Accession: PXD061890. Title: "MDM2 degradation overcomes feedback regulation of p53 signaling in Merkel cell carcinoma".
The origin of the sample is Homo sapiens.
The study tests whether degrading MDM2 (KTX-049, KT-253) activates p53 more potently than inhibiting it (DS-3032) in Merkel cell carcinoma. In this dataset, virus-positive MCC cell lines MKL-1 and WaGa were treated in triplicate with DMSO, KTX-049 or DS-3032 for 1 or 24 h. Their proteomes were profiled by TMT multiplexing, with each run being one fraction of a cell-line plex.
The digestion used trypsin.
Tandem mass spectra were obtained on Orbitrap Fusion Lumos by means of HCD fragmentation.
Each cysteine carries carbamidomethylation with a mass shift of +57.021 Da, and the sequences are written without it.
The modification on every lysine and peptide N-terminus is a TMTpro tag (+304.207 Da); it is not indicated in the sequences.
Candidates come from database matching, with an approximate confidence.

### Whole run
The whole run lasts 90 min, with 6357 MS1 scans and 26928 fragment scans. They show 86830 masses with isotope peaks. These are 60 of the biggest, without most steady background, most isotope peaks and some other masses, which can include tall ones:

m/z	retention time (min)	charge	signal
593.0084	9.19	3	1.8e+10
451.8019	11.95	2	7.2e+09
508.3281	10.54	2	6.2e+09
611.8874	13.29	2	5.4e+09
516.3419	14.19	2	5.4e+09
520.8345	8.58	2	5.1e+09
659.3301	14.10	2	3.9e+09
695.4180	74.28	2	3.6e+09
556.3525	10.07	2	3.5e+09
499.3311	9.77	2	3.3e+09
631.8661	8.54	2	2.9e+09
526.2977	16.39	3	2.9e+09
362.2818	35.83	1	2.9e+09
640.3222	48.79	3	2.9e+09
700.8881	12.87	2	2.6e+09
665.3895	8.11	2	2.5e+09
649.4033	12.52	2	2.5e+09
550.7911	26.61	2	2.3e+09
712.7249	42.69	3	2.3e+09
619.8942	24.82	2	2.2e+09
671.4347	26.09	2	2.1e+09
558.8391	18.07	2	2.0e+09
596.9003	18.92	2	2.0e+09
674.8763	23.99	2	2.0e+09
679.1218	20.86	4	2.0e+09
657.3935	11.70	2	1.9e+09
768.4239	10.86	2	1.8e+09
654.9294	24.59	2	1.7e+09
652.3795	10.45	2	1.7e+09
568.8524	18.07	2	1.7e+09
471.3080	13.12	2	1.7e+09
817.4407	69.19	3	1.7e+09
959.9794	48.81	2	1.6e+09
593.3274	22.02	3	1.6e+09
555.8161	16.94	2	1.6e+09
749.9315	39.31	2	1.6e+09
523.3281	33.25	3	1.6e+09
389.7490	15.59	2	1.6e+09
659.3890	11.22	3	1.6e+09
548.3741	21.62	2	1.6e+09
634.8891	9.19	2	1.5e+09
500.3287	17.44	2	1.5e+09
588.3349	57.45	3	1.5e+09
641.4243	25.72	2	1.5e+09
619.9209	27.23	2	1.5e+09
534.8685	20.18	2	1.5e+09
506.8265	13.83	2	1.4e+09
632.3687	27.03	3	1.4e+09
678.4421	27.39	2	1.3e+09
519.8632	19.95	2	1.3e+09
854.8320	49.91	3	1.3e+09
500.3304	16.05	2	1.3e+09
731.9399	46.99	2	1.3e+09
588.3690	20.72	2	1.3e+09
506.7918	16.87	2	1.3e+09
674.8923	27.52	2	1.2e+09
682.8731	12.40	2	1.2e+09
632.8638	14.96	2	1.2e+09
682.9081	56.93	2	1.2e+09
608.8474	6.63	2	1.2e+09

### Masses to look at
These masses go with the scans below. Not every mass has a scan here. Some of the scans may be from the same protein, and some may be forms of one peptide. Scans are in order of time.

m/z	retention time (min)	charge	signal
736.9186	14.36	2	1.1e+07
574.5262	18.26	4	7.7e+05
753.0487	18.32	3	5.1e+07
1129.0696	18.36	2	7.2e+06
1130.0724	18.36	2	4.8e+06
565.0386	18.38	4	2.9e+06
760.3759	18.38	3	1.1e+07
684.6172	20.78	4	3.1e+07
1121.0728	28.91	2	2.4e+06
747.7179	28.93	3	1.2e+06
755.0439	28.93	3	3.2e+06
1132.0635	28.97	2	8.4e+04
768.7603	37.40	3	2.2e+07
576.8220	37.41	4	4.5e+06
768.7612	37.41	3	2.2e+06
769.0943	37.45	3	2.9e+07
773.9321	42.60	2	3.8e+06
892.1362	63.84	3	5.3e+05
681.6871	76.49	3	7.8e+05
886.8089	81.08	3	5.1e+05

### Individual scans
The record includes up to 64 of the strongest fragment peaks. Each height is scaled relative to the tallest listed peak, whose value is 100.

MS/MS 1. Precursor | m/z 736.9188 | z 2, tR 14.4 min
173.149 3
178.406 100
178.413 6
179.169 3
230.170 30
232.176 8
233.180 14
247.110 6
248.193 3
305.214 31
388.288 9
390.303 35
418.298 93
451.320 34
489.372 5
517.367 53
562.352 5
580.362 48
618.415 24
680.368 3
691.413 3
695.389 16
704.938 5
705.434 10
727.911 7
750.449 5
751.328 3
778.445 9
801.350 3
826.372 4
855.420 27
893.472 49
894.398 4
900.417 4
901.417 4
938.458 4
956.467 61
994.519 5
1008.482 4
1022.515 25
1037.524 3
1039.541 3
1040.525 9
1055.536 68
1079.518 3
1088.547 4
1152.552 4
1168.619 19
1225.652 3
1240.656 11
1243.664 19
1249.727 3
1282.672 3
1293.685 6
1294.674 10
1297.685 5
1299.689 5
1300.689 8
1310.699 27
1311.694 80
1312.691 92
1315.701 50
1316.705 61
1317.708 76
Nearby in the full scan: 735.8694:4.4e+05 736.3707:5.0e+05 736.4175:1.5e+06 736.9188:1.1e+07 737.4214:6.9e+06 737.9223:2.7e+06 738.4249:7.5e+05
Sequence: IVTCDEK
Est. probability: 0.99
Next best: n/a
Ions assigned:
305.214 → whole tag
390.303 → a1
418.298 → b1
451.320 → y1
489.372 → a2
517.367 → b2
562.352 → y2-18
580.362 → y2
618.415 → b3
695.389 → y3
727.911 → prec-18^2+
750.449 → a4
778.445 → b4
855.420 → y4
893.472 → b5
938.458 → y5-18
956.467 → y5
994.519 → a6
1022.515 → b6
1037.524 → y6-18
1055.536 → y6

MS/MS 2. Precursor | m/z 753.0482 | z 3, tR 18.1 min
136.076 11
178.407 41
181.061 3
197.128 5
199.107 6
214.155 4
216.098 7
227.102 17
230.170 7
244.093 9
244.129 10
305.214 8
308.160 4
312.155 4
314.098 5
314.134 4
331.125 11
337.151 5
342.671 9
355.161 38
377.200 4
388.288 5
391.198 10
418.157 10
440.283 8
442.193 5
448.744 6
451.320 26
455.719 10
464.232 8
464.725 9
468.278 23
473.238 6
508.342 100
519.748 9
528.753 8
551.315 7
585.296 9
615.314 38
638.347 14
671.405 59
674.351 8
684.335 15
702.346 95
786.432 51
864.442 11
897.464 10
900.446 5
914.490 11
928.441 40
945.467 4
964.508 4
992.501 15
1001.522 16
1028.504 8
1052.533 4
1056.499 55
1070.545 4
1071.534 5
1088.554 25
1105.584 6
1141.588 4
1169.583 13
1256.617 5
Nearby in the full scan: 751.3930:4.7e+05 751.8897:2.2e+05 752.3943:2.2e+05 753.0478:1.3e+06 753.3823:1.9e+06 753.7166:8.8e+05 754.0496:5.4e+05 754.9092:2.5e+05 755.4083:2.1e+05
Sequence: YM[Oxidation]SPEQISSQDYGK
Est. probability: 0.99
Next best: n/a
Ions assigned:
136.076 → Y immonium
199.107 → internal PE-28
216.098 → internal SQ
227.102 → internal PE
244.093 → internal QD
305.214 → whole tag
314.134 → internal SPE
331.125 → internal SQD
337.151 → internal PEQ-18
355.161 → internal PEQ
418.157 → internal SSQD
440.283 → a1
442.193 → internal SPEQ
448.744 → y5-18^2+
451.320 → y1
468.278 → b1
508.342 → y2
551.315 → b2-64
615.314 → b2
638.347 → b3-64
671.405 → y3
674.351 → a3
684.335 → b3-18
702.346 → b3
786.432 → y4
864.442 → b5-64
897.464 → y5-17
900.446 → a5
914.490 → y5
928.441 → b5
992.501 → b6-64
1001.522 → y6
1028.504 → a6
1056.499 → b6
1070.545 → y7-18
1071.534 → y7-17
1088.554 → y7
1105.584 → b7-64
1141.588 → a7
1169.583 → b7
1256.617 → b8

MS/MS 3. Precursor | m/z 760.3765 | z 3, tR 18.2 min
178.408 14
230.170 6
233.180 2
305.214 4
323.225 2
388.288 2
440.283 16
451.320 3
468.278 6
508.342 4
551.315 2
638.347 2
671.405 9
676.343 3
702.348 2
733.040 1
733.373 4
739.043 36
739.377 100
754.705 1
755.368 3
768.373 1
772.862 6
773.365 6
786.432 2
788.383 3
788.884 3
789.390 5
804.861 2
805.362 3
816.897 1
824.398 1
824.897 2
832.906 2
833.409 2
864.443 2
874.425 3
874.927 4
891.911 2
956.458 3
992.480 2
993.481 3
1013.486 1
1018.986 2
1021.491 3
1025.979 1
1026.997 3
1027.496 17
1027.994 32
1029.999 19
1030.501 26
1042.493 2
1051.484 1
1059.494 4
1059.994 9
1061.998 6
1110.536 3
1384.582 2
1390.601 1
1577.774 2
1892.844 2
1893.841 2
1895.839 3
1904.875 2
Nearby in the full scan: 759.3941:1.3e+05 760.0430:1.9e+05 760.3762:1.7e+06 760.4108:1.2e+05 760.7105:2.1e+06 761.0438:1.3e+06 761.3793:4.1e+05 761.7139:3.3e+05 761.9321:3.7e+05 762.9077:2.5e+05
Sequence: YM[Oxidation]SPEQISSQDYGK plus a sodium ion in place of a proton (+21.982 Da), site not determined
Est. probability: 0.40
Next best: another sequence or form - 0.60
Ions assigned:
305.214 → whole tag
440.283 → a1
451.320 → y1
468.278 → b1
508.342 → y2
551.315 → b2-64
638.347 → b3-64
671.405 → y3
676.343 → y9^2+
702.348 → b3
739.043 → prec-64^3+
754.705 → prec-17^3+
789.390 → y11^2+
824.398 → y12-17^2+
824.897 → y12-17^2+ isotope
832.906 → y12^2+
833.409 → y12^2+ isotope
864.443 → b5-64
1110.536 → y7
1577.774 → y11

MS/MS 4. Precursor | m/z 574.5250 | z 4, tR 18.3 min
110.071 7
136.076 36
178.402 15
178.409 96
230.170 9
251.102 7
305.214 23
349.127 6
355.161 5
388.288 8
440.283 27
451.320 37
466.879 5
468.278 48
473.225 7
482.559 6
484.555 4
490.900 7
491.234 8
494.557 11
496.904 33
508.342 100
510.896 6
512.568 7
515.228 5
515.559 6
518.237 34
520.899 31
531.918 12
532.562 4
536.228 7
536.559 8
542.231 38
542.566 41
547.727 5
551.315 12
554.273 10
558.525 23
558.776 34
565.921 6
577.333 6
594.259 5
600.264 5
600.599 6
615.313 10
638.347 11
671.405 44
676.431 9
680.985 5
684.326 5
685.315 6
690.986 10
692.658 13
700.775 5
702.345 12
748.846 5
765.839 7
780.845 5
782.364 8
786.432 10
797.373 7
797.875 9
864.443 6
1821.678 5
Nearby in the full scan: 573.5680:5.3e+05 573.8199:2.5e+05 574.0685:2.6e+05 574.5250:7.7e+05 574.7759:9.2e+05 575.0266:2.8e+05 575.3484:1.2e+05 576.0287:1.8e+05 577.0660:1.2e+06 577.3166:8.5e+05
Against scan 2, the neutral mass is about 37.95 Da heavier. Recurring here: scan 2's b1, b2, b3, y1, y2 and y3.
Sequence: YM[Oxidation]SPEQISSQDYGK with a calcium ion in place of two protons (+37.947 Da) (unlocalised)
Est. probability: 0.90
Next best: n/a
Ions assigned:
136.076 → Y immonium
305.214 → whole tag
355.161 → internal PEQ
440.283 → a1
451.320 → y1
468.278 → b1
508.342 → y2
551.315 → b2-64
558.525 → prec-64^4+
558.776 → prec-64^4+ isotope
615.313 → b2
638.347 → b3-64
671.405 → y3
684.326 → y9^2+
702.345 → b3
748.846 → y10^2+
797.373 → y11^2+
797.875 → y11^2+ isotope
864.443 → b5-64

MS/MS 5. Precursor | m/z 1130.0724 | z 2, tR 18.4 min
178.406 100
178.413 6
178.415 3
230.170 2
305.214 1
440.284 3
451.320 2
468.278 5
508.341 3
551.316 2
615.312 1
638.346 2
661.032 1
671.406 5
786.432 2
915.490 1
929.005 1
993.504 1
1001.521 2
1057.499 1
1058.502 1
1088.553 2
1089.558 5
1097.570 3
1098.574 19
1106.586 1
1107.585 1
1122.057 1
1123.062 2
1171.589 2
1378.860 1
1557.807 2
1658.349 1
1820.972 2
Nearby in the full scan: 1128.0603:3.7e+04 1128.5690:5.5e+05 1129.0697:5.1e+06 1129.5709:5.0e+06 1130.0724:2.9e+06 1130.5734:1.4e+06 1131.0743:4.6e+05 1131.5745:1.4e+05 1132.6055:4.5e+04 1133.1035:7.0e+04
Sequence: YM[Oxidation]SPEQISSQDYGK at M+2
Est. probability: 0.90
Next best: n/a
Ions assigned:
305.214 → whole tag
440.284 → a1
451.320 → y1
468.278 → b1
508.341 → y2
551.316 → b2-64
615.312 → b2
638.346 → b3-64
671.406 → y3
786.432 → y4
1001.521 → y6
1088.553 → y7
1089.558 → y7 isotope

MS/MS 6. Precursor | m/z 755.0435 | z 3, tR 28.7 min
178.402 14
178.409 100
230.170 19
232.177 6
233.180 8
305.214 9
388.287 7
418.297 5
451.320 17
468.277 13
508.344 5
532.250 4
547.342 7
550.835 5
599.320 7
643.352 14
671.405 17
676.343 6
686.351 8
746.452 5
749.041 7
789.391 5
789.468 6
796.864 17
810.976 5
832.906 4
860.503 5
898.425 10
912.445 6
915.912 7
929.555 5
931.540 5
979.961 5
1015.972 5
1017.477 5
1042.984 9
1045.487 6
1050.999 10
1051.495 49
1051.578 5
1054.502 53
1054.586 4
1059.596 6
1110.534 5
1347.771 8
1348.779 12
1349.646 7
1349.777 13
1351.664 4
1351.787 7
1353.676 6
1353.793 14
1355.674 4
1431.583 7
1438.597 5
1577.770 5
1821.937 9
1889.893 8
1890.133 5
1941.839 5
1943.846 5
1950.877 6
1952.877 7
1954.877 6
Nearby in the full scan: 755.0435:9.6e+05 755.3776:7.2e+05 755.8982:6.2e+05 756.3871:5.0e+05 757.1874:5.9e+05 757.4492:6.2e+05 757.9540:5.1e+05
Against scan 2, the neutral mass is about 5.99 Da heavier. The peaks in common include that scan's b1, y1, y2 and y3.
Sequence: YMSPEQISSQDYGK + a sodium ion in place of a proton (+21.982 Da) (site open)
Est. probability: 0.90
Next best: n/a
Ions assigned:
305.214 → whole tag
451.320 → y1
468.277 → b1
508.344 → y2
599.320 → b2
671.405 → y3
676.343 → y9^2+
686.351 → b3
749.041 → prec-18^3+
789.391 → y11^2+
832.906 → y12^2+
898.425 → y13^2+
912.445 → b5
1110.534 → y7
1577.770 → y11

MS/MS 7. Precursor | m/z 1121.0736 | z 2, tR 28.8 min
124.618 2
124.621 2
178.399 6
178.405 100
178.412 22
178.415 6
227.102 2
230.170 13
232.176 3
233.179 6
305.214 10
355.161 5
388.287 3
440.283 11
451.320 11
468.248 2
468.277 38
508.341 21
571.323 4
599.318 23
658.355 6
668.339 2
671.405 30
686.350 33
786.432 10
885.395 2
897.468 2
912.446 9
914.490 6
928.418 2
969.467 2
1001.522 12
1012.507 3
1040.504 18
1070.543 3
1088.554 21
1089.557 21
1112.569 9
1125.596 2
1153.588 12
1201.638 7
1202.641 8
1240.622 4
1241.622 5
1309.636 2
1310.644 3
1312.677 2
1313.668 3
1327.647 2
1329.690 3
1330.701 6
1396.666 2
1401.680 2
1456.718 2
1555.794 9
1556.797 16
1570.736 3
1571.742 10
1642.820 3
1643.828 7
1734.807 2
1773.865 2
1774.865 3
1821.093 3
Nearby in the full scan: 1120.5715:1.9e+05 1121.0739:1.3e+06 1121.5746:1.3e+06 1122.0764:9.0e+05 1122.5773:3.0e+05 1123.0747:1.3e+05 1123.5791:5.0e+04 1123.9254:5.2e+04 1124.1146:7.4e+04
Against scan 2, this peptide measures about 15.99 Da lighter. The peaks in common include that scan's b1, y1, y2, y3, y4, y5, y6 and y7. Shifted by that mass: that scan's b2 to 599.318, b3 to 686.350, b5 to 912.446, b6 to 1040.504, b7 to 1153.588.
Sequence: YMSPEQISSQDYGK
Est. probability: 0.99
Next best: n/a
Ions assigned:
227.102 → internal PE
305.214 → whole tag
355.161 → internal PEQ
440.283 → a1
451.320 → y1
468.248 → internal PEQI
468.277 → b1
508.341 → y2
571.323 → a2
599.318 → b2
658.355 → a3
668.339 → b3-18
671.405 → y3
686.350 → b3
786.432 → y4
897.468 → y5-17
912.446 → b5
914.490 → y5
1001.522 → y6
1012.507 → a6
1040.504 → b6
1070.543 → y7-18
1088.554 → y7
1089.557 → y7 isotope
1125.596 → a7
1153.588 → b7
1201.638 → y8
1202.641 → y8 isotope
1240.622 → b8
1241.622 → b8 isotope
1309.636 → b9-18
1310.644 → b9-18 isotope
1312.677 → y9-17
1327.647 → b9
1329.690 → y9
1555.794 → y11
1556.797 → y11 isotope
1570.736 → b11
1642.820 → y12
1773.865 → y13
1774.865 → y13 isotope

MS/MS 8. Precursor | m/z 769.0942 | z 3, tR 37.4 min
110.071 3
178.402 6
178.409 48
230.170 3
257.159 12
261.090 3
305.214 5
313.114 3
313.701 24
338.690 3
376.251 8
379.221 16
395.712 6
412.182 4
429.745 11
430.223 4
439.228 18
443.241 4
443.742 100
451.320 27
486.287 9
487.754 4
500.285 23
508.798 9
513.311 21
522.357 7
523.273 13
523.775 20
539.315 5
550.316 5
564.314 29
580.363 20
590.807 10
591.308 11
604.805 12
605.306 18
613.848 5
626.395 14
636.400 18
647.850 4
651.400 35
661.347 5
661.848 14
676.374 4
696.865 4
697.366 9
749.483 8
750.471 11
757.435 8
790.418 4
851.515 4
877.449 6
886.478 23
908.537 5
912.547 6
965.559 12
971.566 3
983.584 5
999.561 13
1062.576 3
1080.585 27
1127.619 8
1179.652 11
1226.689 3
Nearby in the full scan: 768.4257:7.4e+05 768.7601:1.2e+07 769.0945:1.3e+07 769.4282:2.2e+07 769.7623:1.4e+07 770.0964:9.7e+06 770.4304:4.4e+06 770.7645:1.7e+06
Sequence: AYHNSPAYLAYINAK at M+1
Est. probability: 0.99
Next best: n/a
Ions assigned:
110.071 → H immonium
305.214 → whole tag
338.690 → b3^2+
376.251 → b1
395.712 → b4^2+
430.223 → b5-18^2+
439.228 → b5^2+
451.320 → y1
487.754 → b6^2+
522.357 → y2
523.273 → b7^2+
523.775 → b7^2+ isotope
539.315 → b2
604.805 → b8^2+
605.306 → b8^2+ isotope
636.400 → y3
661.347 → b9^2+
661.848 → b9^2+ isotope
676.374 → b3
696.865 → b10^2+
697.366 → b10^2+ isotope
749.483 → y4
790.418 → b4
877.449 → b5
912.547 → y5
983.584 → y6
Probable second peptide in the scan: AHLMEIQVNGGTVAEK/3 at m/z 769.10, with b2 513.311, y2 580.363, b3 626.395, y3 651.400, y4 750.471, b4 757.435, y5 851.515, b5 886.478, y6 908.537, y7 965.559, b6 999.561, b7 1127.619, b8 1226.689

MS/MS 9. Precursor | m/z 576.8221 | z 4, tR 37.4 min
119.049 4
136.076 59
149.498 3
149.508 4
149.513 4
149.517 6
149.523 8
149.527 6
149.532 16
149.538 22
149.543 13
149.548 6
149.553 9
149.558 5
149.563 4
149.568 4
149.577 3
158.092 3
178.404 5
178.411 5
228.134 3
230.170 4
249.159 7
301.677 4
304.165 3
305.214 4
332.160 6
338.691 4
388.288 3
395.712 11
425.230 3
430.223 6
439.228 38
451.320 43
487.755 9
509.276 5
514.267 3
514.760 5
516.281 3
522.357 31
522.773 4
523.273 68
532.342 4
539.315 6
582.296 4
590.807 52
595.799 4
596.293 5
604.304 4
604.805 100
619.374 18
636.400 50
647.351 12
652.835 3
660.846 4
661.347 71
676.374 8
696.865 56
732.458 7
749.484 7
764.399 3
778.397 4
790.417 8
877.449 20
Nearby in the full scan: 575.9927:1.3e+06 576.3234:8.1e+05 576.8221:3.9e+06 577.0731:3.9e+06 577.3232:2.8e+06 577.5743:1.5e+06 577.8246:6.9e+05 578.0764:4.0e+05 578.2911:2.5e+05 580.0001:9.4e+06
Sequence: AYHNSPAYLAYINAK
Est. probability: 0.99
Next best: n/a
Ions assigned:
136.076 → Y immonium
228.134 → internal IN
305.214 → whole tag
332.160 → internal PAY
338.691 → b3^2+
395.712 → b4^2+
430.223 → b5-18^2+
439.228 → b5^2+
451.320 → y1
487.755 → b6^2+
514.267 → b7-18^2+
514.760 → b7-17^2+
516.281 → internal PAYLA
522.357 → y2
523.273 → b7^2+
539.315 → b2
595.799 → b8-18^2+
596.293 → b8-17^2+
604.805 → b8^2+
619.374 → y3-17
636.400 → y3
652.835 → b9-17^2+
661.347 → b9^2+
676.374 → b3
696.865 → b10^2+
732.458 → y4-17
749.484 → y4
778.397 → b11^2+
790.417 → b4
877.449 → b5

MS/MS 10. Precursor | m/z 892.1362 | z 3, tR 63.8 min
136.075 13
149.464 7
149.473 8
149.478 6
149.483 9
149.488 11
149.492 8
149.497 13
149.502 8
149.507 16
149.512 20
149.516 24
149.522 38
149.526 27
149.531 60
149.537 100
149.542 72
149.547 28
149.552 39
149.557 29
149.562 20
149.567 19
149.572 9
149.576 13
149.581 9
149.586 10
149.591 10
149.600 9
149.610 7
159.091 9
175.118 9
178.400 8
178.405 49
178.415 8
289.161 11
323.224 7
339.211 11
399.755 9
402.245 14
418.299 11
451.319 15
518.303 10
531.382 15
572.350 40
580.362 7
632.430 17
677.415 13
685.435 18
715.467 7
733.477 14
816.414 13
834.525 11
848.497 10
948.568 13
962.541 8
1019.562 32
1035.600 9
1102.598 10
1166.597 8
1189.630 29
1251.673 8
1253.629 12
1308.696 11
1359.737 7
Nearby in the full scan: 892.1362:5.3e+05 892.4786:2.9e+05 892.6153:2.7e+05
Sequence: LLTTTNSSEGLSM[Oxidation]GNYIGLINR
Est. probability: 0.99
Next best: n/a
Ions assigned:
136.075 → Y immonium
175.118 → y1
289.161 → y2
402.245 → y3
418.299 → b1
531.382 → b2
572.350 → y5
632.430 → b3
685.435 → y6
715.467 → b4-18
733.477 → b4
834.525 → b5
848.497 → y7
948.568 → b6
962.541 → y8
1019.562 → y9
1035.600 → b7
1102.598 → y10-64
1166.597 → y10
1189.630 → y11-64
1251.673 → b9
1253.629 → y11
1308.696 → b10
1359.737 → y13-64

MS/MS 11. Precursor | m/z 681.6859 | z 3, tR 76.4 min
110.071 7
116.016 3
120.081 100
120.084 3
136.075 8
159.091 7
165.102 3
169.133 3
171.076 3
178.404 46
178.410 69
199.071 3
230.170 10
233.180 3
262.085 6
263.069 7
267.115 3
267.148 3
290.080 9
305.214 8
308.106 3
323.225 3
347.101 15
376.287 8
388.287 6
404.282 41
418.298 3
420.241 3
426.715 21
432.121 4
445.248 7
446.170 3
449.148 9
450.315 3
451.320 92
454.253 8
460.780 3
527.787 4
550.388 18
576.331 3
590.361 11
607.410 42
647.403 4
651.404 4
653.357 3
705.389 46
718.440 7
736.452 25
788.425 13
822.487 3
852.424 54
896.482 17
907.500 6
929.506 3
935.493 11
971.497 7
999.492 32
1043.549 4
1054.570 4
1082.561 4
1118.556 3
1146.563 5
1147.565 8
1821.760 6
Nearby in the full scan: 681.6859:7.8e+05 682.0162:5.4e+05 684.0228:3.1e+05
Sequence: VWDM[Oxidation]FFCEGVK at M+1
Est. probability: 0.99
Next best: n/a
Ions assigned:
120.081 → F immonium
159.091 → W immonium
262.085 → internal CE-28
263.069 → internal DM[Oxidation]
290.080 → internal CE
305.214 → whole tag
308.106 → internal FC
347.101 → internal CEG
376.287 → a1
404.282 → b1
446.170 → internal CEGV
449.148 → internal WDM[Oxidation]
451.320 → y1
550.388 → y2
590.361 → b2
607.410 → y3
705.389 → b3
718.440 → y4-18
736.452 → y4
788.425 → b4-64
852.424 → b4
896.482 → y5
935.493 → b5-64
971.497 → a5
999.492 → b5
1043.549 → y6
1082.561 → b6-64
1146.563 → b6
1147.565 → b6 isotope

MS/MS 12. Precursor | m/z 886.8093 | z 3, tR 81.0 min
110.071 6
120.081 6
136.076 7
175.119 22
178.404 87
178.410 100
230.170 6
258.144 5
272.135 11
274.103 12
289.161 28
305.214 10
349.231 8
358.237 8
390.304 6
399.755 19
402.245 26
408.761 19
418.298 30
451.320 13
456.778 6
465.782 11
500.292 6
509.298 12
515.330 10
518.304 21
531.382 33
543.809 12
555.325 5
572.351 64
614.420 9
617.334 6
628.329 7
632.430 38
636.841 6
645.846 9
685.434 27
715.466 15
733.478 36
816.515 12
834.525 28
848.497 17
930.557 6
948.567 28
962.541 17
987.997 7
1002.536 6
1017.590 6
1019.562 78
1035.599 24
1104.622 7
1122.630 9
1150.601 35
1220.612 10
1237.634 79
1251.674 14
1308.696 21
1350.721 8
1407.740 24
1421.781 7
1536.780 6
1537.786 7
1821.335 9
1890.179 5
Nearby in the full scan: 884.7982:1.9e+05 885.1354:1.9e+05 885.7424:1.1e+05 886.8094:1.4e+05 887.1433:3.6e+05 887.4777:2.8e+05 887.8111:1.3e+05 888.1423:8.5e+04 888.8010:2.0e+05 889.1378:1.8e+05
Against scan 10, this peptide measures about 15.98 Da lighter. The peaks in common include scan 10's y1, y2, y3, y5, y6, y7, y8 and y9. Moved by the same mass: that scan's y10 to 1150.601, y11 to 1237.634.
Sequence: LLTTTNSSEGLSMGNYIGLINR
Est. probability: 0.99
Next best: n/a
Ions assigned:
136.076 → Y immonium
175.119 → y1
258.144 → internal GLS
272.135 → y2-17
274.103 → internal SEG
289.161 → y2
305.214 → whole tag
390.304 → a1
402.245 → y3
418.298 → b1
515.330 → y4
531.382 → b2
555.325 → y5-17
572.351 → y5
614.420 → b3-18
632.430 → b3
685.434 → y6
715.466 → b4-18
733.478 → b4
816.515 → b5-18
834.525 → b5
848.497 → y7
930.557 → b6-18
948.567 → b6
962.541 → y8
1002.536 → y9-17
1017.590 → b7-18
1019.562 → y9
1035.599 → b7
1104.622 → b8-18
1122.630 → b8
1150.601 → y10
1220.612 → y11-17
1237.634 → y11
1251.674 → b9
1308.696 → b10
1350.721 → y12
1407.740 → y13
1421.781 → b11
1536.780 → y14
1537.786 → y14 isotope

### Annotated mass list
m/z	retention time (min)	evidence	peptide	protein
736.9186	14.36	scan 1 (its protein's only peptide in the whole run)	IVTCDEK	SETMAR (rests on one peptide)
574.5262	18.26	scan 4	YM[Oxidation]SPEQISSQDYGK, carrying a calcium ion in place of two protons (+37.947 Da) at an undetermined site	EIF2AK2
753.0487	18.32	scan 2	YM[Oxidation]SPEQISSQDYGK	EIF2AK2
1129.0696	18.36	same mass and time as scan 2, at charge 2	YM[Oxidation]SPEQISSQDYGK	EIF2AK2
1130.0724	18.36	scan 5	YM[Oxidation]SPEQISSQDYGK at M+2	EIF2AK2
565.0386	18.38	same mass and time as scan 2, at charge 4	YM[Oxidation]SPEQISSQDYGK	EIF2AK2
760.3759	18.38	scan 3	YM[Oxidation]SPEQISSQDYGK and a sodium ion in place of a proton (+21.982 Da), position not fixed by the fragments (only a guess)	EIF2AK2, if the peptide is right
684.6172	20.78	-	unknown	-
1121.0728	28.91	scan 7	YMSPEQISSQDYGK	EIF2AK2
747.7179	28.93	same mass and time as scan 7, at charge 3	YMSPEQISSQDYGK	EIF2AK2
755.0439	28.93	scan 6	YMSPEQISSQDYGK, carrying a sodium ion in place of a proton (+21.982 Da) at an undetermined site	EIF2AK2
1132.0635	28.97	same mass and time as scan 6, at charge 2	YMSPEQISSQDYGK, carrying a sodium ion in place of a proton (+21.982 Da) at an undetermined site	EIF2AK2
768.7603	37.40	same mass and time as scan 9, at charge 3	AYHNSPAYLAYINAK	SMARCE1
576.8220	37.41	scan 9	AYHNSPAYLAYINAK	SMARCE1
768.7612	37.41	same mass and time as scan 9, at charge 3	AYHNSPAYLAYINAK	SMARCE1
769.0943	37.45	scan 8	AYHNSPAYLAYINAK at M+1	SMARCE1
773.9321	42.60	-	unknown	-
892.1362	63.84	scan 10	LLTTTNSSEGLSM[Oxidation]GNYIGLINR	EIF2AK2
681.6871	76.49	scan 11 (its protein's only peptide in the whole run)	VWDM[Oxidation]FFCEGVK at M+1	TBC1D10B (or a close relative) (rests on one peptide)
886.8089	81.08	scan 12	LLTTTNSSEGLSMGNYIGLINR	EIF2AK2

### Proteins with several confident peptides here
- Scans 2, 4, 5, 6, 7, 10 and 12: 2 peptides of Interferon-induced, double-stranded RNA-activated protein kinase (EIF2AK2, P19525). These scans cover residues 86-107 and 454-467 of its 551 residues. Scan 3 may belong here too.